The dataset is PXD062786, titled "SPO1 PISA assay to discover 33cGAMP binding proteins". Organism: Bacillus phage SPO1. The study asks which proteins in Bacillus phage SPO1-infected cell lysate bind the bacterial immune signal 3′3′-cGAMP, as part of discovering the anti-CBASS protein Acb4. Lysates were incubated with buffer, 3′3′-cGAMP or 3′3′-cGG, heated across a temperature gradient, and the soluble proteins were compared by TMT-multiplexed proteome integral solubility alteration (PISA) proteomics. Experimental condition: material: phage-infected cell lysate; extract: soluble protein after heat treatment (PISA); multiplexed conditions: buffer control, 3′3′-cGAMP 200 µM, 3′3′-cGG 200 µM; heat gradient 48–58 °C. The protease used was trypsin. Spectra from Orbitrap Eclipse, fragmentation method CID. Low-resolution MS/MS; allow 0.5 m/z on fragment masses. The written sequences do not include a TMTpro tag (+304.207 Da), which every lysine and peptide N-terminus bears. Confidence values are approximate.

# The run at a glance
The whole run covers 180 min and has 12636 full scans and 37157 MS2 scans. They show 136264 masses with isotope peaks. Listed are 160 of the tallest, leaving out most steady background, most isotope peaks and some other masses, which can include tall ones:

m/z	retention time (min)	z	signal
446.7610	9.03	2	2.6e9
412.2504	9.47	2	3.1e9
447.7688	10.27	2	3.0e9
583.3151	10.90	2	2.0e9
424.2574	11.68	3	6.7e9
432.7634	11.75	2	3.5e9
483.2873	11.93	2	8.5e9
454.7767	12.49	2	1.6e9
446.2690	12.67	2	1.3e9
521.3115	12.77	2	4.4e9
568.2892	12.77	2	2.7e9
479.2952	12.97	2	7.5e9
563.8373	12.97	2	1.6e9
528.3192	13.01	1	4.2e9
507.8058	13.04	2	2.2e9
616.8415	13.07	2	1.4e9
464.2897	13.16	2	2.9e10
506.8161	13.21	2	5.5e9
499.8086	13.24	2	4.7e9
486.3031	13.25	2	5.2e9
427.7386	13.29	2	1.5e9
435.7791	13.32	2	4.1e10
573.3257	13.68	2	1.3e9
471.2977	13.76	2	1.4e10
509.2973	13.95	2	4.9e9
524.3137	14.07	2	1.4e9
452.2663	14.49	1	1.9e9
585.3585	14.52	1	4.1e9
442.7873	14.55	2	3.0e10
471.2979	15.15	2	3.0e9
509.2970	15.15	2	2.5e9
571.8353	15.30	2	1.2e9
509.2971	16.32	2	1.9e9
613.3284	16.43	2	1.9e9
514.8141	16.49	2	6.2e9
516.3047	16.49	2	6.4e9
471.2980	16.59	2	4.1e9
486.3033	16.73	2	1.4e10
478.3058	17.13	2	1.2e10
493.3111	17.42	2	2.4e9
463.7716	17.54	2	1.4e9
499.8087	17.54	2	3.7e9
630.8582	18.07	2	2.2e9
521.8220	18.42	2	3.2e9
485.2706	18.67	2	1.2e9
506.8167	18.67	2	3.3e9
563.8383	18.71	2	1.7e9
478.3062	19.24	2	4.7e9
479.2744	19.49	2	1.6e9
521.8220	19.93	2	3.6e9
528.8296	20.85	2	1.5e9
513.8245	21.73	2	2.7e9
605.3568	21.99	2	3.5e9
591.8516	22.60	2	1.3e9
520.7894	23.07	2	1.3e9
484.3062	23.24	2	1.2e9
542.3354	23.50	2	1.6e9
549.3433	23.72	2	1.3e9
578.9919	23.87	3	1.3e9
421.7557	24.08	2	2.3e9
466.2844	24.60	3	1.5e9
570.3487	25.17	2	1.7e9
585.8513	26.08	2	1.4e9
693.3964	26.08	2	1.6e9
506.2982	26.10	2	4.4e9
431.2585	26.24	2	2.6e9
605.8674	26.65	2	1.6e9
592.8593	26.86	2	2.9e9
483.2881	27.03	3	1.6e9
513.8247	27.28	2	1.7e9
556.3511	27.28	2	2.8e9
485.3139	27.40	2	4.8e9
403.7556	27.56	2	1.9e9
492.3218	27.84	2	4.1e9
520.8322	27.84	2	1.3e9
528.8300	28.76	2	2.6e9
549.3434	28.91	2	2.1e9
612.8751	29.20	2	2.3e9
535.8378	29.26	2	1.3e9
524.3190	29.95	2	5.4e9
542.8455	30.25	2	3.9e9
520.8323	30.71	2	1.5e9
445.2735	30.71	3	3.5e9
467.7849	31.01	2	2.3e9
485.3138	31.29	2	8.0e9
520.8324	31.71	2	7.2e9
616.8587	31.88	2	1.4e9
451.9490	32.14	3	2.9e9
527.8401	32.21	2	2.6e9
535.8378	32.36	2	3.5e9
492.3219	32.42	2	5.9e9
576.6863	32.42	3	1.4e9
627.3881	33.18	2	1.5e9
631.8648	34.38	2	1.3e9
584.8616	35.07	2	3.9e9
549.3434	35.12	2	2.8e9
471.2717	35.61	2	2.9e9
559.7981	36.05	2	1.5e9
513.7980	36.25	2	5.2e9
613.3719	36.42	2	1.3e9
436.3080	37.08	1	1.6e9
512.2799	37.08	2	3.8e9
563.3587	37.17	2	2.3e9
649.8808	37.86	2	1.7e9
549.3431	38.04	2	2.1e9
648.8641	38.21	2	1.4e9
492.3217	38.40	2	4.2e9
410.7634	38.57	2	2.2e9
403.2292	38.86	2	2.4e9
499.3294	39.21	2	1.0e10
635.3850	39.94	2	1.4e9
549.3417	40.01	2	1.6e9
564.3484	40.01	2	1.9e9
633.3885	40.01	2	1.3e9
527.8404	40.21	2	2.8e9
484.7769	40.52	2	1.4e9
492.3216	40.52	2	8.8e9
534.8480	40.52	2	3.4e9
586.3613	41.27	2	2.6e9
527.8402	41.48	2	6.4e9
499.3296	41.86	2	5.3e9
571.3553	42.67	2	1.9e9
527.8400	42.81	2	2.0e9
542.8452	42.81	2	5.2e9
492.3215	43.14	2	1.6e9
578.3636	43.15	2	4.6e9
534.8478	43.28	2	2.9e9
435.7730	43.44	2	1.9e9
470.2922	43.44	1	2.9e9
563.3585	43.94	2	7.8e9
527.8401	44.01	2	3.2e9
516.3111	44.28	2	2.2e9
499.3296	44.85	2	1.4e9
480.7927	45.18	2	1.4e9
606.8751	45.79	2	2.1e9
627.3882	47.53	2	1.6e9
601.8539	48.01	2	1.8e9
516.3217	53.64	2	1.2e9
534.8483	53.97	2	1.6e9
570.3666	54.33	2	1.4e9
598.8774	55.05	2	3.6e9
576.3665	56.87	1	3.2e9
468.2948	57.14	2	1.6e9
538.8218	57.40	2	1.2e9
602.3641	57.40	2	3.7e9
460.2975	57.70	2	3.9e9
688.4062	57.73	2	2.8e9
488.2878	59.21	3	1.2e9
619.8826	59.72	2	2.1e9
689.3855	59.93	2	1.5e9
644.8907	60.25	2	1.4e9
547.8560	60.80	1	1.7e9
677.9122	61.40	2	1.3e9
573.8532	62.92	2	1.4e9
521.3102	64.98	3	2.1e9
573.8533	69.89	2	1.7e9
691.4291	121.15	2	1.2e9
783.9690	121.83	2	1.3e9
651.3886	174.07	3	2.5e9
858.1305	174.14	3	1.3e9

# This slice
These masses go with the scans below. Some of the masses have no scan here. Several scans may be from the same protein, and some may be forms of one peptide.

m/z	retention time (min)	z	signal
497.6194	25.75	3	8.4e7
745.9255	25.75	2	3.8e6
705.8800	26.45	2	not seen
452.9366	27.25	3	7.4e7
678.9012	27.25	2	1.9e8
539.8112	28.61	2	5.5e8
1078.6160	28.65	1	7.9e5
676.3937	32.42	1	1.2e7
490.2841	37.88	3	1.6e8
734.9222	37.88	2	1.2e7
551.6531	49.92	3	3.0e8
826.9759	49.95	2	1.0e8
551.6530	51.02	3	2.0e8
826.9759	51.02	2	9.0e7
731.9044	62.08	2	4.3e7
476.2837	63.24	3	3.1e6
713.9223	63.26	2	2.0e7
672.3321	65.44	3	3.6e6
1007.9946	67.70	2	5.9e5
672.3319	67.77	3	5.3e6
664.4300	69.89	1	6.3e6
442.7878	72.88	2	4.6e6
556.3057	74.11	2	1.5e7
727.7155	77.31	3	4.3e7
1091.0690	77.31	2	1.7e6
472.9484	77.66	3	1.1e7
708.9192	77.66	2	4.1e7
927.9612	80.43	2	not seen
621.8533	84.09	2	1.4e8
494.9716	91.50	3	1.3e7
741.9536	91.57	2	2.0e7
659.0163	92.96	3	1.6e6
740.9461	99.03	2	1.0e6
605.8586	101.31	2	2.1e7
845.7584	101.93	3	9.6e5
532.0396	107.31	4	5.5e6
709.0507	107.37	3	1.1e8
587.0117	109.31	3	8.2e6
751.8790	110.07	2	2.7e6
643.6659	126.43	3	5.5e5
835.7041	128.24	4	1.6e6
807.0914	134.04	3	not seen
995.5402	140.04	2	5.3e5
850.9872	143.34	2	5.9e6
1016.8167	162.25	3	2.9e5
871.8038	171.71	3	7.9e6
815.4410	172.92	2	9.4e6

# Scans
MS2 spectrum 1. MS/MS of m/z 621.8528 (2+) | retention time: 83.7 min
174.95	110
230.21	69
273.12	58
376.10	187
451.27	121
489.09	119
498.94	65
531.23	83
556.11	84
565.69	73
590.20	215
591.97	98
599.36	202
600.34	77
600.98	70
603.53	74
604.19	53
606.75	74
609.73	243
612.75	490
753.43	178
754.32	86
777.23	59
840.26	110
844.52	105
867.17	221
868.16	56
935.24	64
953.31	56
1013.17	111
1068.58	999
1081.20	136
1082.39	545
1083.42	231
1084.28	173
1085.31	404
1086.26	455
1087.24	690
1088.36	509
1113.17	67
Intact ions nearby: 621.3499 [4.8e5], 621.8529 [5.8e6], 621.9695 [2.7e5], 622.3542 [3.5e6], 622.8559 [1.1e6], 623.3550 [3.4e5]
Potential peptides:
  ALTYSLDR, 0.99
What each peak is: y1 at 174.95, y2-NH3 at 273.12, b1 at 376.10, b2 at 489.09, b3 at 590.20, precursor-H2O++ at 612.75, b4 at 753.43, b5 at 840.26, y7 at 867.17, y7 isotope at 868.16, b6-H2O at 935.24, b6 at 953.31, b7 at 1068.58

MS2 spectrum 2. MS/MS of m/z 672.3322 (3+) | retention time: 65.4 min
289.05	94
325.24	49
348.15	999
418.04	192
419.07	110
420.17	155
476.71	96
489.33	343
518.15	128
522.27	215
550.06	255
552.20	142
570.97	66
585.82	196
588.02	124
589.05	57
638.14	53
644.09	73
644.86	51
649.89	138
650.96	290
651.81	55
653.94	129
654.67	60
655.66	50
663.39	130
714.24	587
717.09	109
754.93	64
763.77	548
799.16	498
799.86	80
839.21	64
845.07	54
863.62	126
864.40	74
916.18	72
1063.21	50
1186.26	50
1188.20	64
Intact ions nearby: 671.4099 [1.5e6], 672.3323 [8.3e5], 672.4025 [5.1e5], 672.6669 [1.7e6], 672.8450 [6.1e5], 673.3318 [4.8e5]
Potential peptides:
  NSSM(ox)VLM(ox)AQEVAENR, 0.99
What each peak is: y2 at 289.05, y3 at 418.04, b5++ at 420.17, b6++ at 476.71, y4 at 489.33, b7++ at 550.06, b8++ at 585.82, y5 at 588.02, y5 isotope at 589.05, y11++ at 638.14, b9++ at 649.89, b10++ at 714.24, y6 at 717.09, b11++ at 763.77, b12++ or y14++ at 799.16, b5 at 839.21, y7 at 845.07, b13++ at 863.62, y8 at 916.18, y9 at 1063.21

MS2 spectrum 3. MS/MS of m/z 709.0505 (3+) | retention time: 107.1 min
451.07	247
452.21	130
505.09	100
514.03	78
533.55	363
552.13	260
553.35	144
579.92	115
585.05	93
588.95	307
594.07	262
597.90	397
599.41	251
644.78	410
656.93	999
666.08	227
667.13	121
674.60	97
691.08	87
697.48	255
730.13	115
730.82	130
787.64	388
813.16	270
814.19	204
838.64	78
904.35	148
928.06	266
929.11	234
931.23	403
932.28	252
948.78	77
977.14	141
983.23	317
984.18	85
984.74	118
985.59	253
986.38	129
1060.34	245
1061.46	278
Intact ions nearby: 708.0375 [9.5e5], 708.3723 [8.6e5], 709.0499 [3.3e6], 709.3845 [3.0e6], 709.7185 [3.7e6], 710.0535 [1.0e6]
Potential peptides:
  LSPTIDEHDFNTK, 0.99
What each peak is: y1 at 451.07, b2 at 505.09, y6++ at 533.55, y2 at 552.13, y7++ at 597.90, b9++ at 656.93, y3 at 666.08, y3 isotope at 667.13, b10++ at 730.13, b11++ at 787.64, y4 at 813.16, b6 at 931.23, b6 isotope at 932.28, b7 at 1060.34

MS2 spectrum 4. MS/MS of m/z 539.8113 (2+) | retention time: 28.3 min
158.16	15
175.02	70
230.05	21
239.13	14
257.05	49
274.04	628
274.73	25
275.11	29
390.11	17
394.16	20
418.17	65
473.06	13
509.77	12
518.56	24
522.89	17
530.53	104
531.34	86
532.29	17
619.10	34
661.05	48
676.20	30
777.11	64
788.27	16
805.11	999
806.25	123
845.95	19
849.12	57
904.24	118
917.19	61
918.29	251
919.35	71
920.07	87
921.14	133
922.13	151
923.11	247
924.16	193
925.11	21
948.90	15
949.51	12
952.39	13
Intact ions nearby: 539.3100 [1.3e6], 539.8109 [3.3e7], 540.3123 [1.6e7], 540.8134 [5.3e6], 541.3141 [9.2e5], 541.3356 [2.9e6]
Potential peptides:
  LNSGEVR, 0.98
What each peak is: y1 at 175.02, y2-NH3 at 257.05, y2 at 274.04, b1 at 418.17, precursor-H2O++ at 530.53, b3 at 619.10, y6 at 661.05, b4 at 676.20, a5 at 777.11, b5 at 805.11, b5 isotope at 806.25, b6 at 904.24

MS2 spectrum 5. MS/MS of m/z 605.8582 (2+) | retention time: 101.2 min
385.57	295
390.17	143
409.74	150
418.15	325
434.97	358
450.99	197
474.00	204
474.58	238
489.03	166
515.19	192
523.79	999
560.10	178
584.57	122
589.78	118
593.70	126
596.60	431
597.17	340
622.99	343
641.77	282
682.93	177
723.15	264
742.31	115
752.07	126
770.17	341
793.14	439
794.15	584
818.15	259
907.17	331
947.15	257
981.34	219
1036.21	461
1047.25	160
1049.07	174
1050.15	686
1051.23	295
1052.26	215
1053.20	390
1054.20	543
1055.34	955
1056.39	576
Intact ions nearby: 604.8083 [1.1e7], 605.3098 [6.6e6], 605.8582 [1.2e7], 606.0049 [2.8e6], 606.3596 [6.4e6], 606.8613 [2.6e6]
Potential peptides:
  LAAYALER, 0.99
What each peak is: a1 at 390.17, b1 at 418.15, b2 at 489.03, b3 at 560.10, precursor-H2O++ at 596.60, b4 at 723.15, y7 at 793.14, b5 at 794.15, b6 at 907.17, b7 at 1036.21

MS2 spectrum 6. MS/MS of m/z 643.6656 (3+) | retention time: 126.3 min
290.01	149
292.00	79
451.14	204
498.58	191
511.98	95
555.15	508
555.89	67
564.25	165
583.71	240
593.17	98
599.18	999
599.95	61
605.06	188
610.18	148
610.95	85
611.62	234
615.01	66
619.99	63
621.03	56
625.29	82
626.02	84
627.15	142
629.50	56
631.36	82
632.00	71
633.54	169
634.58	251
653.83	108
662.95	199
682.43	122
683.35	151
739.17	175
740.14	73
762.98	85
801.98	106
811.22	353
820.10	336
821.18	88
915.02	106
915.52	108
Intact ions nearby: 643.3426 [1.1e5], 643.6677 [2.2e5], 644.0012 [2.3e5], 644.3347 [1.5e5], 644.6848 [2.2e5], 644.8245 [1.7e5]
Potential peptides:
  FSTVAGELGSADTVRD, 0.80
  something else, 0.20
What each peak is: y2 at 290.01, b8++ at 555.15, b9++ at 583.71, y5 at 605.06, b10++ at 627.15, b11-H2O++ at 653.83, b11++ at 662.95, b4 or y15++ at 739.17, y7 at 762.98, b14-H2O++ at 811.22, y8 at 820.10, y8 isotope at 821.18

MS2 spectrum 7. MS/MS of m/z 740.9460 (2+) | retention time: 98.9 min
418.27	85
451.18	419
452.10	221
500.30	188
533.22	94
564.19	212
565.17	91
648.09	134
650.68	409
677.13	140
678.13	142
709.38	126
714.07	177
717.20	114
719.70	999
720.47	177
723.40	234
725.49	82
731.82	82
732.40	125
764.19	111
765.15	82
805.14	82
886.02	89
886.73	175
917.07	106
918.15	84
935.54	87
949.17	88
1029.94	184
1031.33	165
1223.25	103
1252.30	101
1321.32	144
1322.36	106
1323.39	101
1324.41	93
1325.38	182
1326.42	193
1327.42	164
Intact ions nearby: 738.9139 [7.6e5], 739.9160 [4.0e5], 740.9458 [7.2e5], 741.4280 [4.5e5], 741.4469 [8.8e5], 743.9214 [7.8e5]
Potential peptides:
  IDAISPEK, 0.90
What each peak is: b1 at 418.27, y1 at 451.18, b2 at 533.22, y3 at 677.13, b4 at 717.20, precursor-H2O++ at 731.82, y4 at 764.19

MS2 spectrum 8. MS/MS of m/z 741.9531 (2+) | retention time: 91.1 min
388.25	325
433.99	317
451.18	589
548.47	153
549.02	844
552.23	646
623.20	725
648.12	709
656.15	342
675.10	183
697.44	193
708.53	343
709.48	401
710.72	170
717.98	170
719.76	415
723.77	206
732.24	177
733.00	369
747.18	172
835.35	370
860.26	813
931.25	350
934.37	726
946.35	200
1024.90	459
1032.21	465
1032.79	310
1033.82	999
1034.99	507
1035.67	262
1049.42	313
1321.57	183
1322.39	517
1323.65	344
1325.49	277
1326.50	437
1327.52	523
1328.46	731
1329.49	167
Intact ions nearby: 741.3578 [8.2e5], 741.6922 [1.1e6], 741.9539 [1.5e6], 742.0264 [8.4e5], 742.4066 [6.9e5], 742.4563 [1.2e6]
Potential peptides:
  EDVVIATK, 0.99
What each peak is: b1 at 433.99, y1 at 451.18, b2 at 549.02, y2 at 552.23, y3 at 623.20, b3 at 648.12, precursor-H2O++ at 733.00, b4 at 747.18, y5 at 835.35, b5 at 860.26, b6 at 931.25, y6 at 934.37, y7 at 1049.42

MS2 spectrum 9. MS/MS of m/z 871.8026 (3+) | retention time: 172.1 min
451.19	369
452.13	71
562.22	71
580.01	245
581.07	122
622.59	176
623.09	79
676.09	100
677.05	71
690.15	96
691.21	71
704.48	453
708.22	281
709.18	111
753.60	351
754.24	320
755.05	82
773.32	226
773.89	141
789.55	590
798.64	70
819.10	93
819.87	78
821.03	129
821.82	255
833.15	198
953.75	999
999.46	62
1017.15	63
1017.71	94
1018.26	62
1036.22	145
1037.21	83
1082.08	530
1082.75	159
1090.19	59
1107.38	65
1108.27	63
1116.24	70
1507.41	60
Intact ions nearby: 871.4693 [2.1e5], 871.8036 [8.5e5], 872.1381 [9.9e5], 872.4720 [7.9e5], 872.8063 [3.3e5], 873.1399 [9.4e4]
Potential peptides:
  AGAATPEDVGAYVASQLQEK, 0.99
What each peak is: y1 at 451.19, y1 isotope at 452.13, y2-H2O at 562.22, y2 at 580.01, y2 isotope at 581.07, b11++ at 622.59, b5 at 676.09, y3-H2O at 690.15, b12++ at 704.48, y3 at 708.22, y3 isotope at 709.18, b13++ at 753.60, b6 at 773.32, b14++ at 789.55, y12++ at 798.64, b15++ at 833.15, b17++ at 953.75, b8-H2O at 999.46, b18++ at 1017.71, y6 at 1036.22, y6 isotope at 1037.21, b19++ at 1082.08, y7 at 1107.38, b9 at 1116.24

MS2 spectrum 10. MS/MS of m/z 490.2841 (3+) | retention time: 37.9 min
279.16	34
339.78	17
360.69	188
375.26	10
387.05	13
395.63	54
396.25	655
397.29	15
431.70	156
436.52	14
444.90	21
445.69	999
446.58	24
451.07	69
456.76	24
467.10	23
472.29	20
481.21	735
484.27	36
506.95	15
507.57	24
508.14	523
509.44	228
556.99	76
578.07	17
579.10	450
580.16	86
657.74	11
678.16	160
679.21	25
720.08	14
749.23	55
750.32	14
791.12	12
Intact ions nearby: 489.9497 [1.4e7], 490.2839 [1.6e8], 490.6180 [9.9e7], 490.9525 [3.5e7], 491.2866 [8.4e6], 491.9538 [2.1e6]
Potential peptides:
  DHYAVAGK, 0.99
What each peak is: b2++ at 279.16, b3++ at 360.69, b4++ at 396.25, b5++ at 445.69, y1 at 451.07, y6++ at 456.76, b6++ at 481.21, precursor-H2O+++ at 484.27, y2 at 508.14, b7++ at 509.44, b2 at 556.99, y3 at 579.10, y3 isotope at 580.16, y4 at 678.16, y4 isotope at 679.21, y5 at 749.23, y5 isotope at 750.32

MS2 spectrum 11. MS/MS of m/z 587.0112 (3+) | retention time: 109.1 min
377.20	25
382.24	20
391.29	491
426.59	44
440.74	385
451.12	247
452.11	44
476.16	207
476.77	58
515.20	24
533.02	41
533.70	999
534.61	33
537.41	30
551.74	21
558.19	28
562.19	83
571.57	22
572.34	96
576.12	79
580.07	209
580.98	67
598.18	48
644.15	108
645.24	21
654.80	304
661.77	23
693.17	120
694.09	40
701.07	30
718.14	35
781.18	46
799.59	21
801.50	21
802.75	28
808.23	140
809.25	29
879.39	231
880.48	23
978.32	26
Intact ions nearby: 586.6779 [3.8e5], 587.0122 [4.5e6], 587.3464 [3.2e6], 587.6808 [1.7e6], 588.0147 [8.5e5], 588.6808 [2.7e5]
Potential peptides:
  PLEHVADIEK, 0.90
What each peak is: b4++ at 391.29, b5++ at 440.74, y1 at 451.12, y1 isotope at 452.11, b6++ at 476.16, b2 at 515.20, b7++ at 533.70, y7++ at 558.19, y2-H2O at 562.19, y2 at 580.07, y2 isotope at 580.98, b3 at 644.15, b3 isotope at 645.24, b9++ at 654.80, y3 at 693.17, y3 isotope at 694.09, b4 at 781.18, y4 at 808.23, y4 isotope at 809.25, y5 at 879.39, y6 at 978.32

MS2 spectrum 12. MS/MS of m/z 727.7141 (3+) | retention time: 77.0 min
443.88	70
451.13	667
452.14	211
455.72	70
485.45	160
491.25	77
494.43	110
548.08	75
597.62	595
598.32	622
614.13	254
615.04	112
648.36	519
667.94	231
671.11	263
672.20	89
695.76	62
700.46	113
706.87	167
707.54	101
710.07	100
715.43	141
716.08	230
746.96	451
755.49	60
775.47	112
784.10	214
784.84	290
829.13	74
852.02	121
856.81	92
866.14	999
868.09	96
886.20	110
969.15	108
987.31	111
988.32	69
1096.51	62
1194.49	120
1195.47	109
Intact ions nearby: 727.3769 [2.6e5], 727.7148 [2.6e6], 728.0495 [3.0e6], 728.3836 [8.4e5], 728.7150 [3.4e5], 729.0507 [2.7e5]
Potential peptides:
  TEVM(ox)EANVTGTGGYK, 0.99
What each peak is: y6++ at 443.88, y1 at 451.13, y1 isotope at 452.14, b5++ at 455.72, b6++ at 491.25, y7++ at 494.43, b7++ at 548.08, b8++ at 597.62, y2 at 614.13, y2 isotope at 615.04, b9++ at 648.36, y3 at 671.11, y3 isotope at 672.20, b12-H2O++ at 746.96, b12++ at 755.49, b13-H2O++ at 775.47, b13++ at 784.10, y5 at 829.13, b14-H2O++ at 856.81, b14++ at 866.14, y6 at 886.20, y7 at 987.31, y7 isotope at 988.32, b8 at 1194.49, b8 isotope at 1195.47

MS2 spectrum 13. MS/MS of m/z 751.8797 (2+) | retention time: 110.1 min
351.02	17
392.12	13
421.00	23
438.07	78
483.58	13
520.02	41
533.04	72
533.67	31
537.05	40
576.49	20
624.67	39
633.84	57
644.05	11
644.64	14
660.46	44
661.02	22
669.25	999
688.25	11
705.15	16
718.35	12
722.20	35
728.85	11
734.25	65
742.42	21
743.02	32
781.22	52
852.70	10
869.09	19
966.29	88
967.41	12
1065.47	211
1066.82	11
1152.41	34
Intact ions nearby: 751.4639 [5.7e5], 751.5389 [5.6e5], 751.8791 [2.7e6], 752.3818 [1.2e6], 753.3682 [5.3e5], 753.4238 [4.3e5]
Potential peptides:
  SQNFGQVSNAF, 0.99
What each peak is: y3 at 351.02, y4-NH3 at 421.00, y4 at 438.07, y5 at 537.05, y7 at 722.20, b4 at 781.22, b6 at 966.29, b6 isotope at 967.41, b7 at 1065.47, b8 at 1152.41

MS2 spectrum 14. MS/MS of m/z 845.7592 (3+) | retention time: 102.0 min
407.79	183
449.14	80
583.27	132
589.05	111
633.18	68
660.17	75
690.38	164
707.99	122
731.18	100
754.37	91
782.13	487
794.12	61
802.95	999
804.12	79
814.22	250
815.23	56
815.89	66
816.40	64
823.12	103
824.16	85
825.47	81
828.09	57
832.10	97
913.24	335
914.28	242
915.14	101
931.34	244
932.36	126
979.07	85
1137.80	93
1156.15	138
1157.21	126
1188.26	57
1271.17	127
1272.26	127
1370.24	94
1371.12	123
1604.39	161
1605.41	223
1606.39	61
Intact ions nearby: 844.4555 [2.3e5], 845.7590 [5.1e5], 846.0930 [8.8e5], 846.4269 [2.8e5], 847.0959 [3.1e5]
Potential peptides:
  AVNAATVPHVDGYIDESTESR, 0.99
What each peak is: b9++ at 583.27, b3 at 589.05, b10++ at 633.18, b4 at 660.17, b11++ at 690.38, y6 at 707.99, b5 at 731.18, y13++ at 754.37, y14++ at 802.95, b6-H2O at 814.22, y7 at 823.12, b6 at 832.10, b7-H2O at 913.24, b7 at 931.34, b7 isotope at 932.36, b16++ at 979.07, b19++ at 1137.80, y10 at 1156.15, y10 isotope at 1157.21, y11 at 1271.17, y11 isotope at 1272.26, y12 at 1370.24, y14 at 1604.39

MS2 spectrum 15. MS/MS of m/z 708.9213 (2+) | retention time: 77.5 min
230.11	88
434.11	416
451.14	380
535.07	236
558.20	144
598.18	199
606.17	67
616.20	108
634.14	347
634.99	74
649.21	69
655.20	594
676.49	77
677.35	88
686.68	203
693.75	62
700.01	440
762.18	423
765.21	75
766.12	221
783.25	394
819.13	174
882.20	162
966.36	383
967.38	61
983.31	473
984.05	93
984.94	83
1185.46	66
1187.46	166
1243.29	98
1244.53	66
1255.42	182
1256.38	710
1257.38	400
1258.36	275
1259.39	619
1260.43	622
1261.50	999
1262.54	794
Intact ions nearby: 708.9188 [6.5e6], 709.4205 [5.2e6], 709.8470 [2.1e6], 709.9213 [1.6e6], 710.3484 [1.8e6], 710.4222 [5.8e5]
Potential peptides:
  ETVQGFK, 0.99
What each peak is: b1 at 434.11, y1 at 451.14, b2 at 535.07, y2 at 598.18, a3 at 606.17, b3-H2O at 616.20, b3 at 634.14, b3 isotope at 634.99, y3 at 655.20, precursor-H2O++ at 700.01, b4 at 762.18, y4-H2O at 765.21, y4 at 783.25, b5 at 819.13, y5 at 882.20, b6 at 966.36, b6 isotope at 967.38, y6 at 983.31

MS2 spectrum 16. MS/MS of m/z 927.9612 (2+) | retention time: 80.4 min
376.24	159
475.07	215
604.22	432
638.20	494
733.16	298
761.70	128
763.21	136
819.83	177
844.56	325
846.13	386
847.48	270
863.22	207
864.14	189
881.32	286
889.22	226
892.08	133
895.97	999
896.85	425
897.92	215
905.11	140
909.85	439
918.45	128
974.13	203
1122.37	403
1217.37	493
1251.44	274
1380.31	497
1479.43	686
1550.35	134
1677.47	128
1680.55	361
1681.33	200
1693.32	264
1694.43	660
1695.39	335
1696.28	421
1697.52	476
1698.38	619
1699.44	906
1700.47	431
Potential peptides:
  AVEELQNEYGQDR, 0.99
What each peak is: b1 at 376.24, b2 or y4 at 475.07, b3 at 604.22, y5 at 638.20, b4 at 733.16, b5 at 846.13, y7-H2O at 863.22, y7 at 881.32, b6 at 974.13, y9 at 1122.37, b8 at 1217.37, y10 at 1251.44, y11 at 1380.31, y12 at 1479.43, b12 at 1680.55

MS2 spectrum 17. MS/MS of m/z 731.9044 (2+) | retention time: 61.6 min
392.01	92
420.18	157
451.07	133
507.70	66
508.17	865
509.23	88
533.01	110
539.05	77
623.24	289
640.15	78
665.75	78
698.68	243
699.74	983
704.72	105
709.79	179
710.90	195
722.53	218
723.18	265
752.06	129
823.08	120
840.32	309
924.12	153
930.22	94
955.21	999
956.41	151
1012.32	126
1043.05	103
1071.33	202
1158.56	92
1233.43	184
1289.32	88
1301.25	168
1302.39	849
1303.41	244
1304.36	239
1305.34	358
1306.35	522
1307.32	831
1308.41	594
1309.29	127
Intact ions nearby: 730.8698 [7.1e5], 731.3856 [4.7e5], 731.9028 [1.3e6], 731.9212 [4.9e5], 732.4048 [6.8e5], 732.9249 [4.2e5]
Potential peptides:
  SFTAEDGK, 0.99
What each peak is: b1 at 392.01, y1 at 451.07, y2 at 508.17, y2 isotope at 509.23, b2 at 539.05, y3 at 623.24, b3 at 640.15, precursor-H2O++ at 722.53, y4 at 752.06, y5 at 823.08, b5 at 840.32, y6 at 924.12, b6 at 955.21, b6 isotope at 956.41, b7 at 1012.32, y7 at 1071.33

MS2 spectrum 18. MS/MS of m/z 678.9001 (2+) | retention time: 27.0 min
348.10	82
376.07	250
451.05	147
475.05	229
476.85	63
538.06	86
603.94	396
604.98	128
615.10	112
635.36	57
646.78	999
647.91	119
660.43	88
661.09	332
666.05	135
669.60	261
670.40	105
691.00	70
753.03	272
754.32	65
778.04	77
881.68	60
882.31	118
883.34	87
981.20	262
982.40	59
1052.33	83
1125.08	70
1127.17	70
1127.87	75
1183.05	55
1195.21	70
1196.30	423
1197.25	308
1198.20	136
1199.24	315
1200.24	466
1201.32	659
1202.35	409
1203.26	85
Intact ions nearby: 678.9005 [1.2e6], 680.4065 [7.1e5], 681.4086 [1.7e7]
Potential peptides:
  AVESSQK, 0.99
What each peak is: a1 at 348.10, b1 at 376.07, y1 at 451.05, b2 at 475.05, b3 at 603.94, b3 isotope at 604.98, y3 at 666.05, precursor-H2O++ at 669.60, b4 at 691.00, y4 at 753.03, b5 at 778.04, y5 at 882.31, y6 at 981.20

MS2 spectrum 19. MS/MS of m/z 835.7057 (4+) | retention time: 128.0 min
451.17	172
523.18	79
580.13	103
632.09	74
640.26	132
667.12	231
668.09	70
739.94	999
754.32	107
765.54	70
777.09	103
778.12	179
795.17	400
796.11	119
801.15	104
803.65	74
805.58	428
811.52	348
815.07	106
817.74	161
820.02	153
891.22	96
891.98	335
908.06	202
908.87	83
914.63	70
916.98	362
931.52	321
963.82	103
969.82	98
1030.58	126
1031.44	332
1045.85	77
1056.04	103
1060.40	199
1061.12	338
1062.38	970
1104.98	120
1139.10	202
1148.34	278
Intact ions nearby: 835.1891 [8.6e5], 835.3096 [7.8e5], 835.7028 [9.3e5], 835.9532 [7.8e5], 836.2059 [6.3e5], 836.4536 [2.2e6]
Potential peptides:
  QGEEQGLKPAADLDFSHIQSEK, 0.99
What each peak is: y1 at 451.17, y6++ at 523.18, y2 at 580.13, y8++ at 640.26, y3 at 667.12, y3 isotope at 668.09, b8++ at 739.94, y10++ at 754.32, y15+++ at 765.54, y4-NH3 at 778.12, y4 at 795.17, y4 isotope at 796.11, y11++ or b17+++ at 811.52, y5-NH3 at 891.22, b19+++ at 891.98, b12++ at 916.98, y14++ at 931.52, b21+++ or y21-H2O+++ at 963.82, y21+++ at 969.82, b14++ at 1031.44, b15++ at 1104.98, b16++ at 1148.34

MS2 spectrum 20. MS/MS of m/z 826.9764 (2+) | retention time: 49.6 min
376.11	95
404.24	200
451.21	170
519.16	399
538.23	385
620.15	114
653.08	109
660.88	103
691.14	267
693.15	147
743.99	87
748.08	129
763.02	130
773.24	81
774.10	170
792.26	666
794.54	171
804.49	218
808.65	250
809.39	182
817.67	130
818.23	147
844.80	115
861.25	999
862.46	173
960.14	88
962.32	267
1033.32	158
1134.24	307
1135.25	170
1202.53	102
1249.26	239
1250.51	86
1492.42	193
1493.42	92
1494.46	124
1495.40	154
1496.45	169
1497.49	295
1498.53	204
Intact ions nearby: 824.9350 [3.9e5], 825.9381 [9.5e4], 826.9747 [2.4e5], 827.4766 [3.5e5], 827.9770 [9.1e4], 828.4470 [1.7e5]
Potential peptides:
  VDTATPANQK, 0.99
What each peak is: a1 at 376.11, b1 at 404.24, y1 at 451.21, b2 at 519.16, b3 at 620.15, b4 at 691.14, y3 at 693.15, b5-H2O at 774.10, b5 at 792.26, precursor-H2O++ at 817.67, y5 at 861.25, b7 at 960.14, y6 at 962.32, y7 at 1033.32, y8 at 1134.24, y8 isotope at 1135.25, b9 at 1202.53, y9 at 1249.26

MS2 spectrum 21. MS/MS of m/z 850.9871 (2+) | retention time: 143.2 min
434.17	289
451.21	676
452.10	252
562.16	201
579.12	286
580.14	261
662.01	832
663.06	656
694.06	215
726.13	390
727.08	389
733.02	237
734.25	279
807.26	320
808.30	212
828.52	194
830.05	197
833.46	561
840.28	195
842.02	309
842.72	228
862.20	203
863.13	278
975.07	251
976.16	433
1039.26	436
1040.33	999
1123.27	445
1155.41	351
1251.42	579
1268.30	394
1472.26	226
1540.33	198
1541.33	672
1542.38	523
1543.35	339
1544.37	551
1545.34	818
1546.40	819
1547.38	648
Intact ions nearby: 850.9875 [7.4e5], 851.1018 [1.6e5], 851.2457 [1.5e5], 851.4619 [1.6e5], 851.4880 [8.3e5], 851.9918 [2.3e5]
Potential peptides:
  ELDAELFQK, 0.99
What each peak is: b1 or y1-NH3 at 434.17, y1 at 451.21, y1 isotope at 452.10, y2-NH3 at 562.16, y2 at 579.12, b3 at 662.01, y3 at 726.13, b4 at 733.02, precursor-H2O++ at 842.02, precursor-NH3++ at 842.72, b5 at 862.20, b6 at 975.07, y6 at 1039.26

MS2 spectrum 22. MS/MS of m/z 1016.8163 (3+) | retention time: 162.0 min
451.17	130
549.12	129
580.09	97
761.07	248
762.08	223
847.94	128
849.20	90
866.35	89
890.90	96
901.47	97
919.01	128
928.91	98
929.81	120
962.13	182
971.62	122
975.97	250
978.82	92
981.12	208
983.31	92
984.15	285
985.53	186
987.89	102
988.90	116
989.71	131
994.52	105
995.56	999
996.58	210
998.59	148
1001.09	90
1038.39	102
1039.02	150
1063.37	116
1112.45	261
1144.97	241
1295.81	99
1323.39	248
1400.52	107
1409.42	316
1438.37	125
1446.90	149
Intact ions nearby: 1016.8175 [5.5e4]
Potential peptides: unidentified

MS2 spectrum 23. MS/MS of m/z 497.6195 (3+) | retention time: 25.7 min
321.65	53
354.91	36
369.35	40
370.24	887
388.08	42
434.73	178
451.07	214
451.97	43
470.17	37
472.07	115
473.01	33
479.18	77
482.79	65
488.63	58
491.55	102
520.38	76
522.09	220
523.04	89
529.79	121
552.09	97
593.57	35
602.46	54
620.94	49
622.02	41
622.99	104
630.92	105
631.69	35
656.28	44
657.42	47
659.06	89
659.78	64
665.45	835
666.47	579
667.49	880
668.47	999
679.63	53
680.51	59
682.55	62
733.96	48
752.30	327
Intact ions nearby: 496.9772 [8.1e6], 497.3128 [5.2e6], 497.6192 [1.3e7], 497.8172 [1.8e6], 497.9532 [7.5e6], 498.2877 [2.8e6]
Potential peptides:
  RYDEATK, 0.90
What each peak is: b3++ at 370.24, b4++ at 434.73, y1 at 451.07, y1 isotope at 451.97, b5++ at 470.17, precursor-H2O+++ at 491.55, y2 at 552.09, y3 at 622.99, y4 at 752.30

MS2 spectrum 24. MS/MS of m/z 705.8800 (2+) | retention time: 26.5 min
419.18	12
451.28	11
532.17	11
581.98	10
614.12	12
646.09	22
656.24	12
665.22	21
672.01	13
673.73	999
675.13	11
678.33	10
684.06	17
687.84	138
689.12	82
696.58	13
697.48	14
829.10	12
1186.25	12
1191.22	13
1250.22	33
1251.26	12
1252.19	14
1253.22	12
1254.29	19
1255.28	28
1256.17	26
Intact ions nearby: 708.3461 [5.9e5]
Potential peptides:
  NYSSGM(ox)K, 0.90
What each peak is: no assignments

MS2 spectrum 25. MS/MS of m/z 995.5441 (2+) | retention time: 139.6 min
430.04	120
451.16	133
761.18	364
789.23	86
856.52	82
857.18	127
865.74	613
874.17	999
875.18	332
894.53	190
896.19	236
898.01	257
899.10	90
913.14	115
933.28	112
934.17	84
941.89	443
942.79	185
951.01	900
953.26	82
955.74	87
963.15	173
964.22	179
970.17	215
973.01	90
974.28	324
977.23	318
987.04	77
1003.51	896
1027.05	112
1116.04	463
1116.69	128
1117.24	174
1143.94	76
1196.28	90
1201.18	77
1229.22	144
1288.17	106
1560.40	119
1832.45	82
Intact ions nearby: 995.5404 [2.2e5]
Potential peptides:
  AGNTIIEPTSGNTGIGLA, 0.80
  something else, 0.20
What each peak is: y5 at 430.04, b5 at 761.18, y9 at 789.23, b6-NH3 at 857.18, b6 at 874.17, b6 isotope at 875.18, y11-NH3 at 970.17, b7 at 1003.51, b9 at 1201.18, y13 at 1229.22, b13 at 1560.40

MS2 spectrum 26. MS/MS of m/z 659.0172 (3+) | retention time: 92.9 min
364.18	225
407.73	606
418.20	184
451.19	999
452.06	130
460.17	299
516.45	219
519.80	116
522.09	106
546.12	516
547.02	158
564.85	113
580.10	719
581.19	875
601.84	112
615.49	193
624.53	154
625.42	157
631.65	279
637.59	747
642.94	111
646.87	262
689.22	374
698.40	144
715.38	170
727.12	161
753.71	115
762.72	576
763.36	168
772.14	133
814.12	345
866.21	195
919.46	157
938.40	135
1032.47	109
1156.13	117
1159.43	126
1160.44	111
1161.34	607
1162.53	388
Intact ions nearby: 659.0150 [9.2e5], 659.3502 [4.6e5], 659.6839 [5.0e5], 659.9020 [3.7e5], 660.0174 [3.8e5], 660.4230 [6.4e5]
Potential peptides:
  IQPEM(ox)LESM(ox)EK, 0.99
What each peak is: y3++ at 364.18, y4++ at 407.73, b1 at 418.20, y1 at 451.19, y1 isotope at 452.06, b5++ at 460.17, b6++ at 516.45, b2 at 546.12, b2 isotope at 547.02, y2 at 580.10, b7++ at 581.19, b8++ at 624.53, b9-H2O++ at 689.22, b9++ at 698.40, y9++ at 715.38, y3 at 727.12, b10-H2O++ at 753.71, b10++ at 762.72, b4 at 772.14, y4 at 814.12, b5 at 919.46, b6 at 1032.47, b7 at 1161.34, b7 isotope at 1162.53

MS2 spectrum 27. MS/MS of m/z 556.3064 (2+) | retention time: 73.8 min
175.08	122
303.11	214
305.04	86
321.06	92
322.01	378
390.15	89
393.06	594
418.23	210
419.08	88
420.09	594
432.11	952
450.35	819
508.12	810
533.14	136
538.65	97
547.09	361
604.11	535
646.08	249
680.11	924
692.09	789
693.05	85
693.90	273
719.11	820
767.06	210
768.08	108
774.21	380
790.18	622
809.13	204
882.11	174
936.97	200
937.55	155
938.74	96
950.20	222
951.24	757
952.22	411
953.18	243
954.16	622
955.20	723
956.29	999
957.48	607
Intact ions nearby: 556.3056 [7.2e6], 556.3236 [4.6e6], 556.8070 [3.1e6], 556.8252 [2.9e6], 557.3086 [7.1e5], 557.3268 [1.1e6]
Potential peptides:
  IADDAFR, 0.95
What each peak is: y1 at 175.08, y5-H2O++ at 303.11, y2-NH3 at 305.04, y2 at 322.01, a1 at 390.15, y3 at 393.06, b1 at 418.23, y4 at 508.12, precursor-H2O++ at 547.09, b3 at 604.11, y6 at 693.90, b4 at 719.11, b5 at 790.18

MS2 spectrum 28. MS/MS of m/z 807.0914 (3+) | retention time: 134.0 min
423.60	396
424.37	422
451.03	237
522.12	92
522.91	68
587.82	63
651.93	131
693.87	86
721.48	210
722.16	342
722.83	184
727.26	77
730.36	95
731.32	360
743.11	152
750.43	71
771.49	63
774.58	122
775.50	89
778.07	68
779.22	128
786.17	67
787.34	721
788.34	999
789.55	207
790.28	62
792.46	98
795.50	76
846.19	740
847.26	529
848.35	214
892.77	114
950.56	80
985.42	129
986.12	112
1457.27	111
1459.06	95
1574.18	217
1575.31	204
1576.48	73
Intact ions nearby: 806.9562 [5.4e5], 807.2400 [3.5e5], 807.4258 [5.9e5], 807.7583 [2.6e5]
Potential peptides:
  DTGM(ox)GDYIETGIPLNAK, 0.90
What each peak is: y5++ at 423.60, y1 at 451.03, y2 at 522.12, b9++ at 651.93, b11-H2O++ at 721.48, y4-H2O or b11++ at 731.32, b12-H2O++ at 778.07, b12++ at 787.34, y5 at 846.19, b14++ at 892.77, b16++ at 985.42

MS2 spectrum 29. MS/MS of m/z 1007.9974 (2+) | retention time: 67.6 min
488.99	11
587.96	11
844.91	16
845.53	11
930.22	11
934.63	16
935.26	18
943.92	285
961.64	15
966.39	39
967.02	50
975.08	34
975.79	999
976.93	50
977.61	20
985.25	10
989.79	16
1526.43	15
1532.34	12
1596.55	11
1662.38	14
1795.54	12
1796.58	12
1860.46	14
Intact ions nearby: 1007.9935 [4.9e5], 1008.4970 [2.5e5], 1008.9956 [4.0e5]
Potential peptides:
  NSSM(ox)VLM(ox)AQEVAENR, 0.90
What each peak is: b6-NH3 at 935.26, b11 at 1526.43

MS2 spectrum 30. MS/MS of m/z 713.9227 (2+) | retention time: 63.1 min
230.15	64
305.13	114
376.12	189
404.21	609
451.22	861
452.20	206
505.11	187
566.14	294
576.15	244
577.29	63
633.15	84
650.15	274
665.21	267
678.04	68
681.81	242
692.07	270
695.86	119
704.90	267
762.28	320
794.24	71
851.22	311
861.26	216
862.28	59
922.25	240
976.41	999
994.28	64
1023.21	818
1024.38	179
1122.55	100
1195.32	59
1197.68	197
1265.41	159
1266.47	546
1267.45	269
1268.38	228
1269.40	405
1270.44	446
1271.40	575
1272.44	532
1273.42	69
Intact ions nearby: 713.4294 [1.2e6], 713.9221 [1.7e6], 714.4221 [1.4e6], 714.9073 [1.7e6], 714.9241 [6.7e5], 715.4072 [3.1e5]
Potential peptides:
  VTAGEVDK, 0.99
What each peak is: a1 at 376.12, b1 at 404.21, y1 at 451.22, y1 isotope at 452.20, b2 at 505.11, y2 at 566.14, b3 at 576.15, b3 isotope at 577.29, b4 at 633.15, y3 at 665.21, precursor-H2O++ at 704.90, b5 at 762.28, y4 at 794.24, y5 at 851.22, b6 at 861.26, b6 isotope at 862.28, y6 at 922.25, b7 at 976.41, y7 at 1023.21, y7 isotope at 1024.38

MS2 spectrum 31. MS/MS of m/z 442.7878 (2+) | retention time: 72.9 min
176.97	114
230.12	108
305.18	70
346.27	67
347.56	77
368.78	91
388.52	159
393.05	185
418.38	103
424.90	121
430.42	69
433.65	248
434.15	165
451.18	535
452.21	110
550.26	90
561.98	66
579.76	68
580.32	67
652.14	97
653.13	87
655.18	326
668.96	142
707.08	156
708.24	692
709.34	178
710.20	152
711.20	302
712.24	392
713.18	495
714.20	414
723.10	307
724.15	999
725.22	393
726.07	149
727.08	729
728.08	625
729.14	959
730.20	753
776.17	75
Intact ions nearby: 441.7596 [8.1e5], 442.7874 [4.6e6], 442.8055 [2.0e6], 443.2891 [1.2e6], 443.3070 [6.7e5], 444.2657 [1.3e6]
Potential peptides: not identified

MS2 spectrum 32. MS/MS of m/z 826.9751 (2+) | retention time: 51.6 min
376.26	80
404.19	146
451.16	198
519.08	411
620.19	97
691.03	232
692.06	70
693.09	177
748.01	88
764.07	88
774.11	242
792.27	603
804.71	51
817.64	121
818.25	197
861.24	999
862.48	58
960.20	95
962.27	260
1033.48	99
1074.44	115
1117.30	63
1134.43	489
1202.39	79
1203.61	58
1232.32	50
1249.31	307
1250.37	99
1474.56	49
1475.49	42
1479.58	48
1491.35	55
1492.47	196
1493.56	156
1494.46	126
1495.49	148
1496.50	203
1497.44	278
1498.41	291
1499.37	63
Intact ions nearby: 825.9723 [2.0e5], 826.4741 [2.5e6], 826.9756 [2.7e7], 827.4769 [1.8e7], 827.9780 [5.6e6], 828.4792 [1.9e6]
Same precursor as scan 20, but 2 min later. The peaks in common include scan 20's b9, y1, y3, y5, y6, y7, y8 and y9.
Potential peptides:
  VDTATPANQK, 0.99
What each peak is: a1 at 376.26, b1 at 404.19, y1 at 451.16, b2 at 519.08, b3 at 620.19, b4 at 691.03, b4 isotope at 692.06, y3 at 693.09, y4 at 764.07, b5-H2O at 774.11, b5 at 792.27, precursor-H2O++ at 817.64, y5 at 861.24, b7 at 960.20, y6 at 962.27, y7 at 1033.48, b8 at 1074.44, y8-NH3 at 1117.30, y8 at 1134.43, b9 at 1202.39, y9-NH3 at 1232.32, y9 at 1249.31, y9 isotope at 1250.37

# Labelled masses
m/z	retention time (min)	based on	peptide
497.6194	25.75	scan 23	RYDEATK
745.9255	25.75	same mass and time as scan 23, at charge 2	RYDEATK
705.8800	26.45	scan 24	NYSSGM(ox)K
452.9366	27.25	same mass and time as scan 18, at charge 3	AVESSQK
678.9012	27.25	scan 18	AVESSQK
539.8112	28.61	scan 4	LNSGEVR
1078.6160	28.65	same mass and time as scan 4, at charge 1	LNSGEVR
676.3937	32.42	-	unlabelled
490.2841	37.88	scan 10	DHYAVAGK
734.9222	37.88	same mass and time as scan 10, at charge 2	DHYAVAGK
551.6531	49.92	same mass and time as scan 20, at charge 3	VDTATPANQK
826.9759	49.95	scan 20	VDTATPANQK
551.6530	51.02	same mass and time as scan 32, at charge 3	VDTATPANQK
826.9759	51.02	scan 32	VDTATPANQK
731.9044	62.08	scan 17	SFTAEDGK
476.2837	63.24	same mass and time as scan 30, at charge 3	VTAGEVDK
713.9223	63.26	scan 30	VTAGEVDK
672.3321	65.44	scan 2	NSSM(ox)VLM(ox)AQEVAENR
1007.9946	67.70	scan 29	NSSM(ox)VLM(ox)AQEVAENR
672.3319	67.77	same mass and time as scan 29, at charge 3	NSSM(ox)VLM(ox)AQEVAENR
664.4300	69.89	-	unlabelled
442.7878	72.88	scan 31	unlabelled
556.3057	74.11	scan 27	IADDAFR
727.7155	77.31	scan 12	TEVM(ox)EANVTGTGGYK
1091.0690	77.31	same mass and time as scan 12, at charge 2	TEVM(ox)EANVTGTGGYK
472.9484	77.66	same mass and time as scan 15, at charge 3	ETVQGFK
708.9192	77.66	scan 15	ETVQGFK
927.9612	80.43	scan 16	AVEELQNEYGQDR
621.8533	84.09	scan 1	ALTYSLDR
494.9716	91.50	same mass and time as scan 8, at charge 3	EDVVIATK
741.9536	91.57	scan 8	EDVVIATK
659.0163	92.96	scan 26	IQPEM(ox)LESM(ox)EK
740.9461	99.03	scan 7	IDAISPEK
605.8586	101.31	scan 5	LAAYALER
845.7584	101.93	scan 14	AVNAATVPHVDGYIDESTESR
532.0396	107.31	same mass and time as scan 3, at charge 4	LSPTIDEHDFNTK
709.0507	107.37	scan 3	LSPTIDEHDFNTK
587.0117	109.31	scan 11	PLEHVADIEK
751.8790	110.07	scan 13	SQNFGQVSNAF
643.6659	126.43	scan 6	FSTVAGELGSADTVRD (uncertain)
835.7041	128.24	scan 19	QGEEQGLKPAADLDFSHIQSEK
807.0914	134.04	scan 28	DTGM(ox)GDYIETGIPLNAK
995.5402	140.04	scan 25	AGNTIIEPTSGNTGIGLA (uncertain)
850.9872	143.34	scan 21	ELDAELFQK
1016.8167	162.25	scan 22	unlabelled
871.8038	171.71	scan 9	AGAATPEDVGAYVASQLQEK
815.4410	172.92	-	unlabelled